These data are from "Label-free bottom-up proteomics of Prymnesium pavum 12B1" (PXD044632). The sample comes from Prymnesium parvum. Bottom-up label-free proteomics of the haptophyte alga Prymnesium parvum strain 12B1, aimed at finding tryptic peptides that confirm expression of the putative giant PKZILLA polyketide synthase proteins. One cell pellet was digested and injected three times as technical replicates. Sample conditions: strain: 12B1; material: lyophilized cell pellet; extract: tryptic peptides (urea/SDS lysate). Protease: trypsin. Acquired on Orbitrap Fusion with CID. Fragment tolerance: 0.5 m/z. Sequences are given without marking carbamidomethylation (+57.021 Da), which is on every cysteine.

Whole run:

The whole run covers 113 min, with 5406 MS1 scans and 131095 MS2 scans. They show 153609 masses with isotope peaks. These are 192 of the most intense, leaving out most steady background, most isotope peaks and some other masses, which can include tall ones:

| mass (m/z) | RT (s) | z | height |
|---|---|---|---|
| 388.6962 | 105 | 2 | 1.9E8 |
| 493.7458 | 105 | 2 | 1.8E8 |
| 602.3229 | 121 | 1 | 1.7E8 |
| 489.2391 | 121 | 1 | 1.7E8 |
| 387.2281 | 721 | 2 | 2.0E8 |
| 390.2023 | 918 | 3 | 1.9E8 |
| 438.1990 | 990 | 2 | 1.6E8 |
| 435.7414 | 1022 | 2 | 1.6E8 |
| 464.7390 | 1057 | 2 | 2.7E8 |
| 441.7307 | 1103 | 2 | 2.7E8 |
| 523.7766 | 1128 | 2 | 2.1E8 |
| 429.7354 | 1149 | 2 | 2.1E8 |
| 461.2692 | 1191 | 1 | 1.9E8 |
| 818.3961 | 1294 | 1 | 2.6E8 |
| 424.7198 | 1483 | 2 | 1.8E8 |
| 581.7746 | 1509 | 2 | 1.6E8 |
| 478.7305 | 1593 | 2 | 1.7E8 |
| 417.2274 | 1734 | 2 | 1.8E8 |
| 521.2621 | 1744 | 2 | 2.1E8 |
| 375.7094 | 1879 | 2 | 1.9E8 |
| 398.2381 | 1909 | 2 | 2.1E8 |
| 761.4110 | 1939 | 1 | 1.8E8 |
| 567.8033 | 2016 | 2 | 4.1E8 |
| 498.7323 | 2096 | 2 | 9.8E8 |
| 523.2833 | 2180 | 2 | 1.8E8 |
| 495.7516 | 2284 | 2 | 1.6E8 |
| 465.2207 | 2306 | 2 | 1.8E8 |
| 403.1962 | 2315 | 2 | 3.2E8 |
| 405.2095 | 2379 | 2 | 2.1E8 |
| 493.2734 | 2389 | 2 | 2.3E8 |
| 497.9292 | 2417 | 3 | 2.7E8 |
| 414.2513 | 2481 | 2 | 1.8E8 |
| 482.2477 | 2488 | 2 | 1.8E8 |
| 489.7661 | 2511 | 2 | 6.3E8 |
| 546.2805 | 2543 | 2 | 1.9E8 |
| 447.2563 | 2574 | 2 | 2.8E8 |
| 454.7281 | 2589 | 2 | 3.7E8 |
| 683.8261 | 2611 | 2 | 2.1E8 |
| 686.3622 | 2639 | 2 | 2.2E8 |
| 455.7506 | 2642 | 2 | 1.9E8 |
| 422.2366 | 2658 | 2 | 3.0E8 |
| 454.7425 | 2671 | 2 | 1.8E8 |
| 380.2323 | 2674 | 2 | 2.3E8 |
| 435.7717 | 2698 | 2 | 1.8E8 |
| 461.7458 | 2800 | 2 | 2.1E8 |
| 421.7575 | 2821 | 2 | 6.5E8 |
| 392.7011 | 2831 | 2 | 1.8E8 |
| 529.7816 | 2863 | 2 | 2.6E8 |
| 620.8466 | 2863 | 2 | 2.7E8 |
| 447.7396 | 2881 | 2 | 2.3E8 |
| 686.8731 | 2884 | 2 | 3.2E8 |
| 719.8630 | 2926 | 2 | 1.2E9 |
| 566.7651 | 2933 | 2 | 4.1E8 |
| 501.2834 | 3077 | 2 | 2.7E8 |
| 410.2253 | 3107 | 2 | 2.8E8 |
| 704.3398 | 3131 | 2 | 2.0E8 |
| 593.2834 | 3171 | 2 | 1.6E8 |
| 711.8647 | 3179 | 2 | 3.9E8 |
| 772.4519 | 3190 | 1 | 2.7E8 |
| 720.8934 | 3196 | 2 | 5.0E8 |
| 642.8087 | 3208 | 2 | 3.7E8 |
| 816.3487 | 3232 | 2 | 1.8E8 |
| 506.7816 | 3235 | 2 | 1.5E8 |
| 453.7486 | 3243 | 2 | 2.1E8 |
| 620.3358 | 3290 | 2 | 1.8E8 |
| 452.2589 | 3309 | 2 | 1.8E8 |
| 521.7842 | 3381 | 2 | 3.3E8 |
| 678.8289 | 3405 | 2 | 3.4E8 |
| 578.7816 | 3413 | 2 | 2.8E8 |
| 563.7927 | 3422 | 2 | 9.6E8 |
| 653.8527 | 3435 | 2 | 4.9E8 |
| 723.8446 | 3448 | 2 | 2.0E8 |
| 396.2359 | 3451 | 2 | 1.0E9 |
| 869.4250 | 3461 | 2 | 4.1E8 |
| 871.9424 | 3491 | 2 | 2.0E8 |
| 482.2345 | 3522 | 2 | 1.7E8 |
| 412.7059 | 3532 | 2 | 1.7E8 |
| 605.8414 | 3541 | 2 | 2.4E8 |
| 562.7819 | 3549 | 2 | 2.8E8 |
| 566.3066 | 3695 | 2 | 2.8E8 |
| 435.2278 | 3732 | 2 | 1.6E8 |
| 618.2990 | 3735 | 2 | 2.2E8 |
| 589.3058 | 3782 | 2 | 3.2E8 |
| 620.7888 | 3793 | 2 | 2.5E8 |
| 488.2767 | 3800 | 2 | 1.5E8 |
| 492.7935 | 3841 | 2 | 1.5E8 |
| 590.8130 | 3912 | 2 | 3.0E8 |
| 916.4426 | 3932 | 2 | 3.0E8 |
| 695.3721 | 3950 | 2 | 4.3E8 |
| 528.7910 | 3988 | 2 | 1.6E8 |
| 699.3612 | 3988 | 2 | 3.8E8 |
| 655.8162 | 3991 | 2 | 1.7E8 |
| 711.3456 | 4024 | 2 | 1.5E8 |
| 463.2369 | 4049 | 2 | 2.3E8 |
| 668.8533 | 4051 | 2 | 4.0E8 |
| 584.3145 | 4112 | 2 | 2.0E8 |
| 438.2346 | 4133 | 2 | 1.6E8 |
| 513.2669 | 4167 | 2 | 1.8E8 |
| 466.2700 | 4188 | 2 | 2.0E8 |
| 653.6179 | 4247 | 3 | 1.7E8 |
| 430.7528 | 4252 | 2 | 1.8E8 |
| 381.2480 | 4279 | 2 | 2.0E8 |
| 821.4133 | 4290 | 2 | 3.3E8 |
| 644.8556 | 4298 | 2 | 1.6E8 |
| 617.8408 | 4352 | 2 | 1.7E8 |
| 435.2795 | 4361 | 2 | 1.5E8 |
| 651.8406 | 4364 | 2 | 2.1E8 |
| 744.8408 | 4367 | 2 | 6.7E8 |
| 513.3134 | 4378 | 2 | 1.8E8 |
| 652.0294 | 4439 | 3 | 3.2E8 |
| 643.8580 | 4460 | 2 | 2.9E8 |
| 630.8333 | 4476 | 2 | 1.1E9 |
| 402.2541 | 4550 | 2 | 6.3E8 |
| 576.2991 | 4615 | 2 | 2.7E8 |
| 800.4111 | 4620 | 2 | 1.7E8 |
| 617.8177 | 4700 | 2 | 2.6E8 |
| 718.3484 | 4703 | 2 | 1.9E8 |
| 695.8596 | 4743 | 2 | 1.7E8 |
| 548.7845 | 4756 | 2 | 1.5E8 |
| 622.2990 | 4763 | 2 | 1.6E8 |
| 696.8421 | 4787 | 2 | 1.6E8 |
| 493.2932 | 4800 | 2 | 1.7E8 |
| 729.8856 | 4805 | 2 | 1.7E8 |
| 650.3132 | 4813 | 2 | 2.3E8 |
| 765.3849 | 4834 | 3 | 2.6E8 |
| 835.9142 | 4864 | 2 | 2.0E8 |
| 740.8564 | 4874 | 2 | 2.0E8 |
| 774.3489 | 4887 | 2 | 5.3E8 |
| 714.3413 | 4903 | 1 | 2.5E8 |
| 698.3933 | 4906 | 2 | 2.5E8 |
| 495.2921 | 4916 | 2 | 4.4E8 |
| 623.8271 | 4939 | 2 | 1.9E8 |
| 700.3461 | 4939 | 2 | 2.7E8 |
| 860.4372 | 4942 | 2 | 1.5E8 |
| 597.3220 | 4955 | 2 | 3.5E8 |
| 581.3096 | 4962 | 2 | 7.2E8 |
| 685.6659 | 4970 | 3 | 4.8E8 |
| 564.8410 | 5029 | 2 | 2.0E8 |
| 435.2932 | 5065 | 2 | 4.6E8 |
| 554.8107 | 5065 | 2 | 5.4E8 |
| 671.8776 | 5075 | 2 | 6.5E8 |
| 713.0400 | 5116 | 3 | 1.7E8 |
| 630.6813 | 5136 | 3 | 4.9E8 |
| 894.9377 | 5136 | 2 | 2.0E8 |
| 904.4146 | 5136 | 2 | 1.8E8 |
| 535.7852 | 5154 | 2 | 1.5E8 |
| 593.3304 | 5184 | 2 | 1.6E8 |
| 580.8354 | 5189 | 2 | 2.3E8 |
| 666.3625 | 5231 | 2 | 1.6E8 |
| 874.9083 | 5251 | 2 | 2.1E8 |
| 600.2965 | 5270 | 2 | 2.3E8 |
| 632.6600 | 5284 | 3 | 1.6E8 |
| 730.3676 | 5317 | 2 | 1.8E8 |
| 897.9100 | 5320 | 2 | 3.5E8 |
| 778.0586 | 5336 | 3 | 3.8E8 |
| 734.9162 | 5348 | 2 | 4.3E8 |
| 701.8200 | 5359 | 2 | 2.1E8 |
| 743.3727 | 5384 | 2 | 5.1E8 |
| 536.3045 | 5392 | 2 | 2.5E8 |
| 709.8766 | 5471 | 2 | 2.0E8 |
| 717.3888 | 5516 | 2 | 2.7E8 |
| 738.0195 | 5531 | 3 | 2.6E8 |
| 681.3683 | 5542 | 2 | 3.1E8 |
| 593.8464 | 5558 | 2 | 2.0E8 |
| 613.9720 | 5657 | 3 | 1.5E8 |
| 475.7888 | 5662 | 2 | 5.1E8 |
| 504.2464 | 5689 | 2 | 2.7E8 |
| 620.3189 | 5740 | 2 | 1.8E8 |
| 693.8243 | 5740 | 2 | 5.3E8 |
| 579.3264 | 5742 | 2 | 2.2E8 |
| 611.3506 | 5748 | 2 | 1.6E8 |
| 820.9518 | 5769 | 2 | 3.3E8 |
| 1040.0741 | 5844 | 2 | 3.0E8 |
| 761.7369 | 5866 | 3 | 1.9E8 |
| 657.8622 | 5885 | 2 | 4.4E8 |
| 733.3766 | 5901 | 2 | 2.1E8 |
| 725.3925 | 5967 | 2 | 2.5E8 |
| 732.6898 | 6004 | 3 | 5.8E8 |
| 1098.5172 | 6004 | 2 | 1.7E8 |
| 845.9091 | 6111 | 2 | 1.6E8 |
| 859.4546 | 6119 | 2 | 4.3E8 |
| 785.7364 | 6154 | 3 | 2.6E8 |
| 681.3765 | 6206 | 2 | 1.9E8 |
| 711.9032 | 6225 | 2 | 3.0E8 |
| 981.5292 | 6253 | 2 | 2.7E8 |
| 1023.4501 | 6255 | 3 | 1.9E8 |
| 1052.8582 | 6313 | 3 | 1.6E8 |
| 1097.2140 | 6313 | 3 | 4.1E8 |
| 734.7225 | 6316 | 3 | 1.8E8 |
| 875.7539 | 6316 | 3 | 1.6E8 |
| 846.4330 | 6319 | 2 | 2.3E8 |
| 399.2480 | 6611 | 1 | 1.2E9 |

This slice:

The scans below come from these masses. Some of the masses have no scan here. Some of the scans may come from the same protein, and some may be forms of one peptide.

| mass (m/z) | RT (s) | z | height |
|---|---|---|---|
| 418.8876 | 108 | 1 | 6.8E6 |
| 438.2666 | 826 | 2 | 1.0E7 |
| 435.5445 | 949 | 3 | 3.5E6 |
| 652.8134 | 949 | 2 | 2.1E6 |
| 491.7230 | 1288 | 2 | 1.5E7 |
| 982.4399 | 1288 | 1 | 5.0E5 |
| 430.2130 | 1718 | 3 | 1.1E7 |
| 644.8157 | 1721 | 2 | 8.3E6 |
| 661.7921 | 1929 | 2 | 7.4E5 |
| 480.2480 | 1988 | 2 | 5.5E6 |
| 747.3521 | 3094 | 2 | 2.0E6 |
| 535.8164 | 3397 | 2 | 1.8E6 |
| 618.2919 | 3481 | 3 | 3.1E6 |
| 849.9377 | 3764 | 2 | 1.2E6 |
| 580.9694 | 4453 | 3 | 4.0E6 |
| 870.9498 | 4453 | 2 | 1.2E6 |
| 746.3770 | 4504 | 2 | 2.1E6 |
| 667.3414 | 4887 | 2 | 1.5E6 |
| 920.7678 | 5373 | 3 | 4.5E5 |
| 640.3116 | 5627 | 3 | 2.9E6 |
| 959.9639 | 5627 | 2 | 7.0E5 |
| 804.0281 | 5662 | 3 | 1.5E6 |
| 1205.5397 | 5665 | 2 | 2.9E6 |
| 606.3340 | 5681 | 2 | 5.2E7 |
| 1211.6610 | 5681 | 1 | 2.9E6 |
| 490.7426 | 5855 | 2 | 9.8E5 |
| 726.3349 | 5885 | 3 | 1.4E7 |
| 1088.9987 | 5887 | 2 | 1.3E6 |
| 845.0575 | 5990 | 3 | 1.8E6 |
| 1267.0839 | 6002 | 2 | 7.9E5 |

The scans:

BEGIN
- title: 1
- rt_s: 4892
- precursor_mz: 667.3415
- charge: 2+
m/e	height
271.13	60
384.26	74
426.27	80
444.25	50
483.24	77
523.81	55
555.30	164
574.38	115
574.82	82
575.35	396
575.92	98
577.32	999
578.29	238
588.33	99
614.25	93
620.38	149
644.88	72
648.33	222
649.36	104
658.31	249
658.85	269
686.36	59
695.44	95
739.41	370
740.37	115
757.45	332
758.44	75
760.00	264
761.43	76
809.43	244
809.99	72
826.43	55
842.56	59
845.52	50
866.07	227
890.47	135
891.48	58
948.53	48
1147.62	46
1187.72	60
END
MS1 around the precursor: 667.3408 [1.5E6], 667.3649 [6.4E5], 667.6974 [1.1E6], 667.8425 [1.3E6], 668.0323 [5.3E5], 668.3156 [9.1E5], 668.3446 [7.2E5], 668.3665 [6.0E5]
Assigned peaks:
577.32 → y4
648.33 → y5
761.43 → y6
890.47 → y7
523.81 → y9 2+
1147.62 → y10
574.38 → y10 2+
444.25 → b5
686.36 → b7
757.45 → b8
1187.72 → b11
271.13 → b3-NH3
426.27 → b5-H2O
555.30 → b6-H2O
739.41 → b8-H2O
826.43 → a9
658.31 → p-H2O 2+
578.29 → y4 isotope
649.36 → y5 isotope
740.37 → b8-H2O isotope
758.44 → b8 isotope
891.48 → y7 isotope
Putative peptide: SVTGVELAPWM[Oxidation]K
Match confidence: 99%
Competing matches: n/a

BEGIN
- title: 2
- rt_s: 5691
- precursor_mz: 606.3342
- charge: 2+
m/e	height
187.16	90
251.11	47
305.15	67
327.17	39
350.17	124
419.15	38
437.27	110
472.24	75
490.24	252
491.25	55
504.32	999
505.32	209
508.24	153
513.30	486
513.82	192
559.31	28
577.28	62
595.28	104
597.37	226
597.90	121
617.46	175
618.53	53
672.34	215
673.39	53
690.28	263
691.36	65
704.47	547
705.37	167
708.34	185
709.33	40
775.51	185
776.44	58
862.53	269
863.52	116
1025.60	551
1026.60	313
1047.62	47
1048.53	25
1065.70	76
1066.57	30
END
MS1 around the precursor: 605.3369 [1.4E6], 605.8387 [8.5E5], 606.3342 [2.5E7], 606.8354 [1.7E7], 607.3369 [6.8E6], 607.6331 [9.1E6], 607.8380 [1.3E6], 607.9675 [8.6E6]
Assigned peaks:
504.32 → y4
617.46 → y5
704.47 → y6
775.51 → y7
862.53 → y8
1025.60 → y9
513.30 → y9 2+
187.16 → b2
350.17 → b3
437.27 → b4
508.24 → b5
595.28 → b6
708.34 → b7
1065.70 → b10
419.15 → b4-H2O
490.24 → b5-H2O
577.28 → b6-H2O
690.28 → b7-H2O
1047.62 → b10-H2O
597.37 → p-H2O 2+
505.32 → y4 isotope
618.53 → y5 isotope
705.37 → y6 isotope
709.33 → b7 isotope
776.44 → y7 isotope
863.52 → y8 isotope
1026.60 → y9 isotope
1048.53 → b10-H2O isotope
1066.57 → b10 isotope
Putative peptide: SVYSASIPFLK
Match confidence: 99%
Competing matches: n/a

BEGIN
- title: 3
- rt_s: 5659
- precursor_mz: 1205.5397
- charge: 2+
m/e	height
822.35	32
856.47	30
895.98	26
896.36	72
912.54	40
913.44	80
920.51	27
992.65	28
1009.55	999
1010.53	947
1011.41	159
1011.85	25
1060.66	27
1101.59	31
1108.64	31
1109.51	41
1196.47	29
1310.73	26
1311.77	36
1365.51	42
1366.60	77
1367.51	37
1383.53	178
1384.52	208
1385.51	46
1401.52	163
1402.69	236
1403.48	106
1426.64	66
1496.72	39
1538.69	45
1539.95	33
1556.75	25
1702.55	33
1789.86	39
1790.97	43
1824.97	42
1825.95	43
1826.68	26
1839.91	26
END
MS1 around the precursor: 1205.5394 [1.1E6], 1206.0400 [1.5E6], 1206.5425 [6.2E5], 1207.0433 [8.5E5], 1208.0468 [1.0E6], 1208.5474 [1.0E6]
Assigned peaks:
912.54 → y8
1009.55 → y9
1108.64 → y10
1310.73 → y12
1538.69 → y14
1401.52 → b14
1383.53 → b14-H2O
1384.52 → b14-NH3
1385.51 → b14-NH3 isotope
Putative peptide: GSAGGEYSYLDDSVPGPGTYVYR
Match confidence: 60%
Competing matches: n/a

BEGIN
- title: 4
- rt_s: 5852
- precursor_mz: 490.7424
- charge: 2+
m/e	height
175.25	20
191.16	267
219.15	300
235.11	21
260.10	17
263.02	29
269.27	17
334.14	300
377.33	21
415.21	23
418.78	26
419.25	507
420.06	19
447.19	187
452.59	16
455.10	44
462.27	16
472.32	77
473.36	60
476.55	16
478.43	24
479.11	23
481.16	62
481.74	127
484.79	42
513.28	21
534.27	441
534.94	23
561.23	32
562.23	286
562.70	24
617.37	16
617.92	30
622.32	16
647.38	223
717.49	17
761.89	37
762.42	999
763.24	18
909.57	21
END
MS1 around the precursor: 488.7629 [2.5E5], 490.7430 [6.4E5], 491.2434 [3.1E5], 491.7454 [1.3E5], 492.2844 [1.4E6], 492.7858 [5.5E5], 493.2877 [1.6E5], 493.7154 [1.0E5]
Assigned peaks:
175.25 → y1
419.25 → y3
534.27 → y4
647.38 → y5
762.42 → y6
909.57 → y7
219.15 → b2
334.14 → b3
447.19 → b4
562.23 → b5
191.16 → a2
481.74 → p-H2O 2+
420.06 → y3 isotope
763.24 → y6 isotope
Putative peptide: AFDLDPFR
Match confidence: 99%
Competing matches: n/a

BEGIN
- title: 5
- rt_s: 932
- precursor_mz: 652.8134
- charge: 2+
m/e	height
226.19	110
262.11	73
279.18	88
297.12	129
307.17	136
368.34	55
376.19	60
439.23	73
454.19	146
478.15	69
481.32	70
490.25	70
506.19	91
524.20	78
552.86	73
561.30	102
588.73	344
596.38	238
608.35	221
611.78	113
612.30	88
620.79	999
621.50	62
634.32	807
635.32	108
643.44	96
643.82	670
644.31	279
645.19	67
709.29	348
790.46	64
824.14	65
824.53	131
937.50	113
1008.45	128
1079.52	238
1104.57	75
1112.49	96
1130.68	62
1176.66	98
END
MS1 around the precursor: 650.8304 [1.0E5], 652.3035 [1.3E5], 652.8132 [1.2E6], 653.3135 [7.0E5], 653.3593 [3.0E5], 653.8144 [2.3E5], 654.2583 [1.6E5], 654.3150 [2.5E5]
Assigned peaks:
709.29 → y7
824.53 → y8
937.50 → y9
1008.45 → y10
1079.52 → y11
1176.66 → y12
588.73 → y12 2+
226.19 → b2
297.12 → b3
368.34 → b4
481.32 → b5
596.38 → b6
1130.68 → b12
634.32 → y6-H2O
279.18 → b3-H2O
1112.49 → b12-H2O
643.82 → p-H2O 2+
Putative peptide: KPAALDGSM[Oxidation]AGDR
Match confidence: 99%
Competing matches: n/a

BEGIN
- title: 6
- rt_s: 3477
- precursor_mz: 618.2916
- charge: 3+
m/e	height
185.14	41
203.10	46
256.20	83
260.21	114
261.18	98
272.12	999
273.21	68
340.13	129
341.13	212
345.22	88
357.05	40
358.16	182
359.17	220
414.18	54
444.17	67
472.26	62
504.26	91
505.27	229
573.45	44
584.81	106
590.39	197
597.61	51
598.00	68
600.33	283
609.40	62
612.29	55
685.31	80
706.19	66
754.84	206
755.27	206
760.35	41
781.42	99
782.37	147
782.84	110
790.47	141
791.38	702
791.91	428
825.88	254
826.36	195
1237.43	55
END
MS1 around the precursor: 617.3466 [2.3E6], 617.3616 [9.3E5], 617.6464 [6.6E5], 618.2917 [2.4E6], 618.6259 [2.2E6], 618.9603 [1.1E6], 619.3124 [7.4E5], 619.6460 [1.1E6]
Assigned peaks:
272.12 → y2
444.17 → y4
685.31 → y7
706.19 → y12 2+
754.84 → y13 2+
790.47 → y14 2+
825.88 → y15 2+
203.10 → b2
345.22 → b4
791.38 → b15 2+
781.42 → y14-H2O 2+
185.14 → b2-H2O
256.20 → b3-H2O
782.37 → b15-H2O 2+
414.18 → a5
584.81 → b10 2+ or y16 3+
612.29 → p-H2O 3+
Putative peptide: TTAAPQQHWFGPSGDPR
Match confidence: 90%
Competing matches: n/a

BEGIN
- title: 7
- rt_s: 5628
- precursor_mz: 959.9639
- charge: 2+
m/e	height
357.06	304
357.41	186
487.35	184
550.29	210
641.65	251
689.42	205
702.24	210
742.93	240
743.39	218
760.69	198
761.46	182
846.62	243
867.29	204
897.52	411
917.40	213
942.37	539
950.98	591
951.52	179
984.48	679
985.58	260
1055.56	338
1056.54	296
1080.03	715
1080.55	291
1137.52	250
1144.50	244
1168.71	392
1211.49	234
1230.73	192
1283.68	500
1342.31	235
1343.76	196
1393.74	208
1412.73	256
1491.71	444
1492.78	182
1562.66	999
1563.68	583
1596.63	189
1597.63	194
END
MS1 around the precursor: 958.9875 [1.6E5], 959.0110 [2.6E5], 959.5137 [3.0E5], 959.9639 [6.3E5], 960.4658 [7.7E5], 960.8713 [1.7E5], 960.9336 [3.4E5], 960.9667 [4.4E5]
Assigned peaks:
357.06 → y3
689.42 → y6
897.52 → y8
984.48 → y9
1055.56 → y10
1168.71 → y11
1283.68 → y12
1412.73 → y13
1491.71 → b15
1562.66 → b16
743.39 → y7-NH3
917.40 → b10-H2O
950.98 → p-H2O 2+
985.58 → y9 isotope
1492.78 → b15 isotope
1563.68 → b16 isotope
Putative peptide: GGSSAFEDIASHANFAPLK
Match confidence: 99%
Competing matches: n/a

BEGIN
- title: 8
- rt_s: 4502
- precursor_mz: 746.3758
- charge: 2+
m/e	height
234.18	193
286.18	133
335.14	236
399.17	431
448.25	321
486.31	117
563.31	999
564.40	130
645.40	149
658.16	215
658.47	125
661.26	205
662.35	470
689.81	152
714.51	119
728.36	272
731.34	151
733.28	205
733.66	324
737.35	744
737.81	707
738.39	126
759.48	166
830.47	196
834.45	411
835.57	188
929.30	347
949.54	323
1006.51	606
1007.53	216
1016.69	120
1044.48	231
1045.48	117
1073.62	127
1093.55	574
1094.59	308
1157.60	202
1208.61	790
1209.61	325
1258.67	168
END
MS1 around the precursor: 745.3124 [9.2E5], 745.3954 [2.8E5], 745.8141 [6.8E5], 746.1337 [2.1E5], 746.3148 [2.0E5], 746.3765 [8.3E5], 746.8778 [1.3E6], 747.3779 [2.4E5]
Assigned peaks:
234.18 → y2
335.14 → y3
448.25 → y4
563.31 → y5
662.35 → y6
733.28 → y7
834.45 → y8
949.54 → y9
1006.51 → y10
1093.55 → y11
1208.61 → y12
661.26 → y13 2+
689.81 → y14 2+
399.17 → b4
486.31 → b5
658.16 → b7
759.48 → b8
830.47 → b9
1044.48 → b11
1157.60 → b12
1258.67 → b13
645.40 → y6-NH3
731.34 → a8
737.35 → p-H2O 2+
564.40 → y5 isotope
835.57 → y8 isotope
1007.53 → y10 isotope
1045.48 → b11 isotope
1094.59 → y11 isotope
1209.61 → y12 isotope
Putative peptide: LGIDSGDTAVDLTSK
Match confidence: 99%
Competing matches: n/a

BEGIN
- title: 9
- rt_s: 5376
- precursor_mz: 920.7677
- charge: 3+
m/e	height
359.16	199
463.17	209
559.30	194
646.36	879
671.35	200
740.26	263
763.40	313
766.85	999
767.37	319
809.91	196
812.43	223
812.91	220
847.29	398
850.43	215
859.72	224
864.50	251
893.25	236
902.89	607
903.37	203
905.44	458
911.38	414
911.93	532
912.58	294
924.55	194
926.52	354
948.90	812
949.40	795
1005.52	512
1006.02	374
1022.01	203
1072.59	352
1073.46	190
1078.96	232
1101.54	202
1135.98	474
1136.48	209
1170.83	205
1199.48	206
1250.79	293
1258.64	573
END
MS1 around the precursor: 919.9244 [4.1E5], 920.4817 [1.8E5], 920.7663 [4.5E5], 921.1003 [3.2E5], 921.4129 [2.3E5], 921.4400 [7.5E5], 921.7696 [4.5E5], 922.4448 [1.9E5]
Assigned peaks:
924.55 → y10
646.36 → y14 2+
905.44 → y20 2+
948.90 → y21 2+
1005.52 → y22 2+
1078.96 → y23 2+
1135.98 → y24 2+
1258.64 → y26 2+
359.16 → b3
864.50 → b7
812.43 → y18 2+ or b16 2+
Putative peptide: LMNMNFLSADSSSAPGGRPAAGAMGPPR
Match confidence: 90%
Competing matches: n/a

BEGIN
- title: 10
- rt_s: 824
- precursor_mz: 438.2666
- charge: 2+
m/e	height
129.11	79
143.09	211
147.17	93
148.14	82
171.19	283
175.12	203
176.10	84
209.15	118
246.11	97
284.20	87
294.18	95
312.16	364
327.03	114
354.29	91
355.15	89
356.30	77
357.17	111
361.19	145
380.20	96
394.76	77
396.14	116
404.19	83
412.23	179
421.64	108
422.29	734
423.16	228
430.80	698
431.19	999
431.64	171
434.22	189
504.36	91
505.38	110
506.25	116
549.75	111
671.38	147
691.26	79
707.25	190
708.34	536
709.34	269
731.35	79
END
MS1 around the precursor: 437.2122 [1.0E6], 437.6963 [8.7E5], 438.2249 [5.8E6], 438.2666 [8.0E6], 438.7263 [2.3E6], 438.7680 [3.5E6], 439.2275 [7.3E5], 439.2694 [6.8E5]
Assigned peaks: none
Putative peptide: no confident match

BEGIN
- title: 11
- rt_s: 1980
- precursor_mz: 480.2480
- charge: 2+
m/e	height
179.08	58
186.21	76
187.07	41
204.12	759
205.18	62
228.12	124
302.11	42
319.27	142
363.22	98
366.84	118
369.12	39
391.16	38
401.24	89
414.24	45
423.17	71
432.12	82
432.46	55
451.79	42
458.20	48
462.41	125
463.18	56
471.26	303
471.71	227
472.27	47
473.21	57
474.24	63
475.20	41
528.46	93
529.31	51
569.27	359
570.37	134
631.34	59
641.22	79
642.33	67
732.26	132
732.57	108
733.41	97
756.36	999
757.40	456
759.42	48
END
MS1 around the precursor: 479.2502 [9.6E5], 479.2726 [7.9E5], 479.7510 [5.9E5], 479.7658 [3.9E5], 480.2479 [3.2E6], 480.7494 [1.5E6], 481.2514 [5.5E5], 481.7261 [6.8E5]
Assigned peaks:
204.12 → y2
319.27 → y3
432.12 → y4
569.27 → y5
732.26 → y6
366.84 → y6 2+
423.17 → y7 2+
451.79 → y8 2+
228.12 → b3
391.16 → b4
528.46 → b5
641.22 → b6
756.36 → b7
186.21 → y2-H2O
302.11 → y3-NH3
363.22 → a4
471.26 → p-H2O 2+
570.37 → y5 isotope
757.40 → b7 isotope
Putative peptide: GGLYHIDGK
Match confidence: 99%
Competing matches: n/a

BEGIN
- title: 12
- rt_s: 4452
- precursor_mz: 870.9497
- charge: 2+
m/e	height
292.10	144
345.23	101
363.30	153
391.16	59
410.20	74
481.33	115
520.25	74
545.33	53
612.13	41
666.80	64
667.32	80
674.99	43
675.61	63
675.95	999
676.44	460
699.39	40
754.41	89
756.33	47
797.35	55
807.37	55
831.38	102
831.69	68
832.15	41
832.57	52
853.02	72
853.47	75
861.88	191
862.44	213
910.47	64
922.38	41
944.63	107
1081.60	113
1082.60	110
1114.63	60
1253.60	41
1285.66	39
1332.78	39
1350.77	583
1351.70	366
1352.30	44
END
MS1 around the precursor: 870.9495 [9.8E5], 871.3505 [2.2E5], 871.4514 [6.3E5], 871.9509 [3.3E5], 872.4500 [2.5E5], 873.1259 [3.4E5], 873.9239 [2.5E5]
Assigned peaks:
345.23 → y3
831.38 → y8
944.63 → y9
1081.60 → y10
1253.60 → y12
1350.77 → y13
675.95 → y13 2+
292.10 → b3
391.16 → b4
797.35 → b8
910.47 → b9
1332.78 → y13-H2O
363.30 → a4
667.32 → y13-H2O 2+ or y13-NH3 2+
861.88 → p-H2O 2+
1351.70 → y13 isotope
Putative peptide: SFGVPGDHLGQTTVGIR
Match confidence: 99%
Competing matches: n/a

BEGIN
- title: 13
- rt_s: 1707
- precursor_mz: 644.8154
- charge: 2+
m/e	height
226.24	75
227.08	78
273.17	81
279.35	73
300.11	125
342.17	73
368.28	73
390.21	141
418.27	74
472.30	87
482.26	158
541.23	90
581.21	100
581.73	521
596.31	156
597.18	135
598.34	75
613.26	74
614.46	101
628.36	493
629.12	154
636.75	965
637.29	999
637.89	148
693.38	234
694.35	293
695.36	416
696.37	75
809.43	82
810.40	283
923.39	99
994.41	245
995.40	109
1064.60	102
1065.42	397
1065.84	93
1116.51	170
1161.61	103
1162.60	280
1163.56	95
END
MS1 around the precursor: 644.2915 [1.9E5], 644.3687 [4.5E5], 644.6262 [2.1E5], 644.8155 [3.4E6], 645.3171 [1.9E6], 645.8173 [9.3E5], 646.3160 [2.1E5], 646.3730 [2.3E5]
Compared with scan 5, this peptide measures about 16.00 Da lighter. Shared peaks include scan 5's b2, b4 and b6. Shifted by that mass, divided by the ion's charge: that scan's y7 to 693.38, y12 2+ to 581.21.
Assigned peaks:
418.27 → y4
693.38 → y7
581.21 → y12 2+
226.24 → b2
368.28 → b4
596.31 → b6
273.17 → y2-NH3
279.35 → b3-H2O
Putative peptide: KPAALDGSMAGDR
Match confidence: 98%
Competing matches: n/a

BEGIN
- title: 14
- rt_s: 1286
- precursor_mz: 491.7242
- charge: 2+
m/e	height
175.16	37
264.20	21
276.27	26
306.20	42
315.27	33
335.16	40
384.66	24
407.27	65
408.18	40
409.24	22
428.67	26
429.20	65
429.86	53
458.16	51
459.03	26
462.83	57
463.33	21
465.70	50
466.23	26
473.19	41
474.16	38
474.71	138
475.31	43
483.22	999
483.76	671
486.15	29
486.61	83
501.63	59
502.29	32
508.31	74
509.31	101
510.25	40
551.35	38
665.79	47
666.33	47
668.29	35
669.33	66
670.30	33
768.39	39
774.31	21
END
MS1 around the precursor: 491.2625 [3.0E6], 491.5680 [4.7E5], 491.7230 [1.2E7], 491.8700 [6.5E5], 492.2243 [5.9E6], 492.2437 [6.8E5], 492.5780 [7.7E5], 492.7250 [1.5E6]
Assigned peaks:
175.16 → y1
306.20 → y2
407.27 → y3
508.31 → y4
668.29 → y5
315.27 → b3
475.31 → b4
458.16 → b4-NH3
483.22 → p-H2O 2+
Putative peptide: QSVCTTMR
Match confidence: 99%
Competing matches: n/a

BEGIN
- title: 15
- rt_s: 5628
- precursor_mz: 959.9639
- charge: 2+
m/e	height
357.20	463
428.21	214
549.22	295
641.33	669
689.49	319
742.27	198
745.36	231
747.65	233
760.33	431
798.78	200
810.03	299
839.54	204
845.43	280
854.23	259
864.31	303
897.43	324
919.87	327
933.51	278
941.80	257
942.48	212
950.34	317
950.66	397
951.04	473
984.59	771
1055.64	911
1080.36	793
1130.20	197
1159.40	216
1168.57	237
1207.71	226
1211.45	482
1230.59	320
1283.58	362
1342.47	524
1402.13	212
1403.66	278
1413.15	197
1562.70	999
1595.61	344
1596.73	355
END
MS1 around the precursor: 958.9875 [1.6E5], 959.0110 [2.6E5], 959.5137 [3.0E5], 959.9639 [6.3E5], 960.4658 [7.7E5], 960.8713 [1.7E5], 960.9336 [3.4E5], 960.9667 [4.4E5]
The same precursor as scan 7 and at about the same time. Shared peaks include scan 7's b16, y3, y6, y8, y9, y10, y11 and y12.
Assigned peaks:
357.20 → y3
428.21 → y4
689.49 → y6
760.33 → y7
897.43 → y8
984.59 → y9
1055.64 → y10
1168.57 → y11
1283.58 → y12
864.31 → b9
1159.40 → b12
1230.59 → b13
1562.70 → b16
742.27 → y7-H2O
951.04 → p-H2O 2+
Putative peptide: GGSSAFEDIASHANFAPLK
Match confidence: 99%
Competing matches: n/a

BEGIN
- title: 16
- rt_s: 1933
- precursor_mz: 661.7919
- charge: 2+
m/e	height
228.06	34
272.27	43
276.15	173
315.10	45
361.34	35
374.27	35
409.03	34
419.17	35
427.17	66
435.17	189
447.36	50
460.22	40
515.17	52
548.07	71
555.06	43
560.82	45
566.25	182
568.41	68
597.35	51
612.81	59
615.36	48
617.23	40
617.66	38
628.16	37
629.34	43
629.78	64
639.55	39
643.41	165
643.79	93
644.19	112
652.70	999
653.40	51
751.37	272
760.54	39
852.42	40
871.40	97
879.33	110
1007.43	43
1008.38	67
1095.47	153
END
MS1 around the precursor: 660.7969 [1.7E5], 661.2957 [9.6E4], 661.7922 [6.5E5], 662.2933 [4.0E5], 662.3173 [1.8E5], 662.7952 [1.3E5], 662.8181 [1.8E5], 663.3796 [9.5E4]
Assigned peaks:
435.17 → y3
566.25 → y4
751.37 → y6
879.33 → y7
1008.38 → y8
1095.47 → y9
228.06 → b2
315.10 → b3
629.34 → b6
427.17 → b4-NH3
871.40 → b8-NH3
652.70 → p-H2O 2+
Putative peptide: QVSEQGQMMER
Match confidence: 99%
Competing matches: n/a

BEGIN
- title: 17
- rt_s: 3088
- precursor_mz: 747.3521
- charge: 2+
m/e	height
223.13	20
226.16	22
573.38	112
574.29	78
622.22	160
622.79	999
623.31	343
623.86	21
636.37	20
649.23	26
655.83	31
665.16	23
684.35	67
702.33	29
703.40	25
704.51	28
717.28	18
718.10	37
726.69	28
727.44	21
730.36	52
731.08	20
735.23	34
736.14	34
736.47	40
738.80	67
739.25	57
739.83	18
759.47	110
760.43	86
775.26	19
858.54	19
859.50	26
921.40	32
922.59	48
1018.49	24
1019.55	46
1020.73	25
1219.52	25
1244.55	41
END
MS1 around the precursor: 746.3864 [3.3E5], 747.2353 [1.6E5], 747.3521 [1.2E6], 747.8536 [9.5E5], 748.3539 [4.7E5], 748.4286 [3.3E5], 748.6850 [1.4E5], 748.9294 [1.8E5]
Assigned peaks:
573.38 → y5
702.33 → y6
759.47 → y7
858.54 → y8
622.79 → y11 2+
636.37 → b5
735.23 → b6
921.40 → b8
684.35 → y6-H2O
717.28 → b6-H2O
775.26 → b7-NH3
223.13 → a2
Putative peptide: SYPQCVGEPTVTR
Match confidence: 99%
Competing matches: n/a

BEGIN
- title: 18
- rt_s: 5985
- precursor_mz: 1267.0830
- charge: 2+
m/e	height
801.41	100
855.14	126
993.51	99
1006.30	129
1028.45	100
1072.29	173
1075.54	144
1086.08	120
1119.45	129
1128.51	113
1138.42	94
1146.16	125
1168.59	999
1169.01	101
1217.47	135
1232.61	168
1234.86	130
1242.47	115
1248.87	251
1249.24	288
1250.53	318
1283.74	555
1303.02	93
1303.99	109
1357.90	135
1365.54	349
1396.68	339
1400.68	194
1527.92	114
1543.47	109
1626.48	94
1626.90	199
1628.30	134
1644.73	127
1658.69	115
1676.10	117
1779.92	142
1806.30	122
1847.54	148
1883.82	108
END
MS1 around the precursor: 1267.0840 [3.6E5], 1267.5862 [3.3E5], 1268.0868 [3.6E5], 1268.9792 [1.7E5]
Assigned peaks:
801.41 → y9
1168.59 → y13
1283.74 → y14
1396.68 → y15
1658.69 → y17
1006.30 → b9
1250.53 → b11
1365.54 → b12
1119.45 → b10-H2O
1232.61 → b11-H2O
1644.73 → b15-NH3
Putative peptide: SSSQPMEQMMIDPQAAELGAGGGLK
Match confidence: 90%
Competing matches: n/a

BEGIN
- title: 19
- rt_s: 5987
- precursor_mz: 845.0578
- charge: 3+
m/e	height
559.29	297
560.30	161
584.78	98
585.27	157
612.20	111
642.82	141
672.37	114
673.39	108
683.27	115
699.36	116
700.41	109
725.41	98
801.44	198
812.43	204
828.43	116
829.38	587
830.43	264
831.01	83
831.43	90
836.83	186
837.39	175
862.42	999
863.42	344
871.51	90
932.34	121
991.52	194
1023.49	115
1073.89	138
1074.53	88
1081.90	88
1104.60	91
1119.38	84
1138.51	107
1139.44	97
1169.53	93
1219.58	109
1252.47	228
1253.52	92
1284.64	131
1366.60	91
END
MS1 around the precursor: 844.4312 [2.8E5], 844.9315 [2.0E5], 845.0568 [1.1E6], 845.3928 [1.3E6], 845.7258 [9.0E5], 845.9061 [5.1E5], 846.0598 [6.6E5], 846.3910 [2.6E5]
Assigned peaks:
559.29 → y7
672.37 → y8
801.44 → y9
585.27 → y13 2+
642.82 → y14 2+
699.36 → y15 2+
683.27 → b12 2+
1119.38 → b10-H2O
Putative peptide: SSSQPMEQMMIDPQAAELGAGGGLK
Match confidence: 90%
Competing matches: n/a

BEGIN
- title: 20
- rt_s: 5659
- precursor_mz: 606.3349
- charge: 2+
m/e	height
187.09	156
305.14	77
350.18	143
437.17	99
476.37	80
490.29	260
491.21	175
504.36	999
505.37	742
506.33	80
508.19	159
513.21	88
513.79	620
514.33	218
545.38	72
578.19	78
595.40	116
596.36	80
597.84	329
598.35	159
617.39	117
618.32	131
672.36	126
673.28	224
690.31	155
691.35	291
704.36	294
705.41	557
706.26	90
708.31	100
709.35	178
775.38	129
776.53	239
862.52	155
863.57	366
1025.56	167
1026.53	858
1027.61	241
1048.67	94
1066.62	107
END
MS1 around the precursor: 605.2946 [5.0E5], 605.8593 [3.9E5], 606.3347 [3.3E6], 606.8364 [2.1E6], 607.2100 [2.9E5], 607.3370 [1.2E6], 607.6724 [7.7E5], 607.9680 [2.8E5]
The same precursor as scan 2. Shared peaks include scan 2's b7, y4, y5, y6, y7, y8, y9 and y9 2+.
Assigned peaks:
504.36 → y4
617.39 → y5
704.36 → y6
775.38 → y7
862.52 → y8
1025.56 → y9
513.21 → y9 2+
187.09 → b2
350.18 → b3
437.17 → b4
508.19 → b5
595.40 → b6
708.31 → b7
490.29 → b5-H2O
578.19 → b6-NH3
690.31 → b7-H2O
Putative peptide: SVYSASIPFLK
Match confidence: 99%
Competing matches: n/a

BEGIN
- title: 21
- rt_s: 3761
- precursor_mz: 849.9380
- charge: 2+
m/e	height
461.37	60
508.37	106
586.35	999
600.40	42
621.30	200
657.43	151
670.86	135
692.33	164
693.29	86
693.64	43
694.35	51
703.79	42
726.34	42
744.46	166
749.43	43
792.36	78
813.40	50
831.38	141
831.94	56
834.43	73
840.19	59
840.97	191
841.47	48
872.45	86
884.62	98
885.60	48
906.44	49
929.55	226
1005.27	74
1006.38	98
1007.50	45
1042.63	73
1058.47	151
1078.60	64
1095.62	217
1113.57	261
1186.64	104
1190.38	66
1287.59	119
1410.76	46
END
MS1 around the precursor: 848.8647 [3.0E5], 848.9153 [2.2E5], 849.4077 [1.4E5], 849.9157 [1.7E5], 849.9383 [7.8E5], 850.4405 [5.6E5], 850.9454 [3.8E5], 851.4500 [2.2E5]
Assigned peaks:
586.35 → y5
657.43 → y6
744.46 → y7
872.45 → y8
929.55 → y9
1058.47 → y10
1186.64 → y11
1287.59 → y12
1042.63 → b11
1113.57 → b12
1410.76 → b15
726.34 → y7-H2O
670.86 → y13-H2O 2+
1095.62 → b12-H2O
840.97 → p-H2O 2+
Putative peptide: LGLGATQEGQSAPSLNR
Match confidence: 99%
Competing matches: n/a

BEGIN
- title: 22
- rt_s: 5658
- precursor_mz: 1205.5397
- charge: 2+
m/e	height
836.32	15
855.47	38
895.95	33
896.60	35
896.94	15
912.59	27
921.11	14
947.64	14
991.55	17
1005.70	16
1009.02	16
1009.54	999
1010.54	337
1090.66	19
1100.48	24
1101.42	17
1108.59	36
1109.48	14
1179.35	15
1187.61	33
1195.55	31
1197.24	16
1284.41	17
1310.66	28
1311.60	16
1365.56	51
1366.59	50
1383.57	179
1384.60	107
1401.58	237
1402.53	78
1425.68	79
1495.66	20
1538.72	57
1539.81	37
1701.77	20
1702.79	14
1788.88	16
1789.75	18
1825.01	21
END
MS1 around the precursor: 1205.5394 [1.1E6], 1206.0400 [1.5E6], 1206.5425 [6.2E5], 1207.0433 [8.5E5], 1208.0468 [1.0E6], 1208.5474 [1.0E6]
Assigned peaks:
855.47 → y7
912.59 → y8
1009.54 → y9
1108.59 → y10
1195.55 → y11
1310.66 → y12
1425.68 → y13
1538.72 → y14
1701.77 → y15
1100.48 → b11
1401.58 → b14
1383.57 → b14-H2O
1010.54 → y9 isotope
1101.42 → b11 isotope
1109.48 → y10 isotope
1311.60 → y12 isotope
1384.60 → b14-H2O isotope
1402.53 → b14 isotope
1539.81 → y14 isotope
1702.79 → y15 isotope
Putative peptide: GSAGGEYSYLDDSVPGPGTYVYR
Match confidence: 90%
Competing matches: n/a

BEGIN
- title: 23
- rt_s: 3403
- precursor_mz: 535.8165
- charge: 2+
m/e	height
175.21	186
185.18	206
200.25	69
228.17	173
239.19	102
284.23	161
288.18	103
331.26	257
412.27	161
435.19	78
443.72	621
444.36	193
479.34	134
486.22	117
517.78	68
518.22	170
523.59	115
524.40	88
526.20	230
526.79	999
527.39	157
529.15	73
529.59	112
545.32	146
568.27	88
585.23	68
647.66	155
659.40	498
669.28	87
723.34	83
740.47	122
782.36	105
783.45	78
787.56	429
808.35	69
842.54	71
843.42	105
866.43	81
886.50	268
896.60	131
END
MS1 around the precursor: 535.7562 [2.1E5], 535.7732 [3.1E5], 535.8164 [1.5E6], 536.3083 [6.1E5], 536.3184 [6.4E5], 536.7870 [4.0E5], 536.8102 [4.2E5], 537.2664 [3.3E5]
Assigned peaks:
175.21 → y1
331.26 → y3
444.36 → y4
545.32 → y5
659.40 → y6
787.56 → y7
886.50 → y8
443.72 → y8 2+
479.34 → y9 2+
185.18 → b2
284.23 → b3
412.27 → b4
740.47 → b7
896.60 → b9
526.79 → p-H2O 2+
Putative peptide: LAVQNTLGVR
Match confidence: 99%
Competing matches: n/a

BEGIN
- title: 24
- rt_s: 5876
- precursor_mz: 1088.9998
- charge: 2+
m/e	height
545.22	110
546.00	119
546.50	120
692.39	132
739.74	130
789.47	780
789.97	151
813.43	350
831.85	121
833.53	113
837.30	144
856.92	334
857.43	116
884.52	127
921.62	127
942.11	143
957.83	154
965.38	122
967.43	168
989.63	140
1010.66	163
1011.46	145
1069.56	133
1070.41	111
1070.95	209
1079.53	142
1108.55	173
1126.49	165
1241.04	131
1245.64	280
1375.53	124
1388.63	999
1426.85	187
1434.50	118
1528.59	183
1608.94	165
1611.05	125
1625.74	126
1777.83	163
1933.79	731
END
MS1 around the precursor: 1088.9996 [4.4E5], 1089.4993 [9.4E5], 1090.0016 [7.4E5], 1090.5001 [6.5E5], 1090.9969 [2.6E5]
Assigned peaks:
692.39 → y6
789.47 → y7
1108.55 → y10
1245.64 → y11
1528.59 → y14
1625.74 → y15
813.43 → y15 2+
856.92 → y16 2+
1069.56 → b10
1126.49 → b11
1388.63 → b13
1933.79 → b18
967.43 → b18 2+
546.00 → y10-H2O 2+
1070.41 → b10 isotope
Putative peptide: VYSDSPPGEHGFDPMGFIPK
Match confidence: 99%
Competing matches: n/a

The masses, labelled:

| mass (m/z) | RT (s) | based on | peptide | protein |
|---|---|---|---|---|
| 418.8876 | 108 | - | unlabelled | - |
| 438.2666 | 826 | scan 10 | unlabelled | - |
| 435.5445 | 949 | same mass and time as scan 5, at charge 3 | KPAALDGSM[Oxidation]AGDR | Uncharacterized protein (A0AB34IE70) |
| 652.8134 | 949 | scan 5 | KPAALDGSM[Oxidation]AGDR | Uncharacterized protein (A0AB34IE70) |
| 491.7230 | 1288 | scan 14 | QSVCTTMR | Uncharacterized protein (A0AB34IB99) |
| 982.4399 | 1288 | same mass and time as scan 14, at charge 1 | QSVCTTMR | Uncharacterized protein (A0AB34IB99) |
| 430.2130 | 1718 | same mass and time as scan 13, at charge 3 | KPAALDGSMAGDR | Uncharacterized protein (A0AB34IE70) |
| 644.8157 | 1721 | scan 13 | KPAALDGSMAGDR | Uncharacterized protein (A0AB34IE70) |
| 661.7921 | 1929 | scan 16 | QVSEQGQMMER | Uncharacterized protein (A0AB34JCZ1) |
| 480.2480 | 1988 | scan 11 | GGLYHIDGK | Uncharacterized protein (A0AB34IB99) |
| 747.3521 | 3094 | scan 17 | SYPQCVGEPTVTR | Aldehyde dehydrogenase domain-containing protein (A0AB34K401) |
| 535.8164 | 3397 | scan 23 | LAVQNTLGVR | Uncharacterized protein (A0AB34JCZ1) |
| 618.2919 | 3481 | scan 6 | TTAAPQQHWFGPSGDPR | Aldehyde dehydrogenase domain-containing protein (A0AB34K401) |
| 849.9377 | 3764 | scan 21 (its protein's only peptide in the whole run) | LGLGATQEGQSAPSLNR | Uncharacterized protein (A0AB34JLZ6) (rests on one peptide) |
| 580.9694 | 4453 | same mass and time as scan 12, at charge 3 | SFGVPGDHLGQTTVGIR | Aldehyde dehydrogenase domain-containing protein (A0AB34K401) |
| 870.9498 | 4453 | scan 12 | SFGVPGDHLGQTTVGIR | Aldehyde dehydrogenase domain-containing protein (A0AB34K401) |
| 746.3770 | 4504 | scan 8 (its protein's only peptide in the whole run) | LGIDSGDTAVDLTSK | RRM domain-containing protein (A0AB34IMT0) (rests on one peptide) |
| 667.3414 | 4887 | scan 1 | SVTGVELAPWM[Oxidation]K | Fibronectin type-III domain-containing protein (A0AB34JLW6) |
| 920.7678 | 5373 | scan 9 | LMNMNFLSADSSSAPGGRPAAGAMGPPR | Uncharacterized protein (A0AB34JCZ1) |
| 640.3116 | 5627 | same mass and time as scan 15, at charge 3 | GGSSAFEDIASHANFAPLK | Fibronectin type-III domain-containing protein (A0AB34JLW6) |
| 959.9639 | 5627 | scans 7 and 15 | GGSSAFEDIASHANFAPLK | Fibronectin type-III domain-containing protein (A0AB34JLW6) |
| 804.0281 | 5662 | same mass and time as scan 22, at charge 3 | GSAGGEYSYLDDSVPGPGTYVYR | Fibronectin type-III domain-containing protein (A0AB34JLW6) |
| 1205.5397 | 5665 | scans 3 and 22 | GSAGGEYSYLDDSVPGPGTYVYR | Fibronectin type-III domain-containing protein (A0AB34JLW6) |
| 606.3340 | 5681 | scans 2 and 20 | SVYSASIPFLK | Uncharacterized protein (A0AB34IE70) |
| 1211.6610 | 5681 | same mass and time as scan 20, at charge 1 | SVYSASIPFLK | Uncharacterized protein (A0AB34IE70) |
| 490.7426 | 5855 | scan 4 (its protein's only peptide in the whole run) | AFDLDPFR | RCK N-terminal domain-containing protein (A0AB34K293) (rests on one peptide) |
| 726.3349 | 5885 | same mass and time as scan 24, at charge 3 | VYSDSPPGEHGFDPMGFIPK | Uncharacterized protein (A0AB34IE70) |
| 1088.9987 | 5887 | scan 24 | VYSDSPPGEHGFDPMGFIPK | Uncharacterized protein (A0AB34IE70) |
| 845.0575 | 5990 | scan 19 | SSSQPMEQMMIDPQAAELGAGGGLK | Fibronectin type-III domain-containing protein (A0AB34JLW6) |
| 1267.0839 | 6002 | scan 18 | SSSQPMEQMMIDPQAAELGAGGGLK | Fibronectin type-III domain-containing protein (A0AB34JLW6) |

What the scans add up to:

- Scans 1, 7, 15, 18, 19 and 22: 4 peptides of Fibronectin type-III domain-containing protein (AB1Y20_021569, A0AB34JLW6). These scans cover residues 80-91, 111-135, 166-184 and 187-209 of its 274 residues. Scan 3 may belong here too.
- Scans 2, 5, 13, 20 and 24: 3 peptides of Uncharacterized protein (AB1Y20_013864, A0AB34IE70). These scans cover residues 39-62 and 152-171 of its 214 residues.
- Scans 6, 12 and 17: 3 peptides of Aldehyde dehydrogenase domain-containing protein (AB1Y20_010125, A0AB34K401). These scans cover residues 133-145, 162-178 and 487-503 of its 539 residues.
- Scans 9, 16 and 23: 3 peptides of Uncharacterized protein (AB1Y20_002905, A0AB34JCZ1). These scans cover residues 116-125 and 279-317 of its 359 residues.
- Scans 11 and 14: 2 peptides of Uncharacterized protein (AB1Y20_017023, A0AB34IB99). These scans cover residues 148-155 and 185-193 of its 403 residues.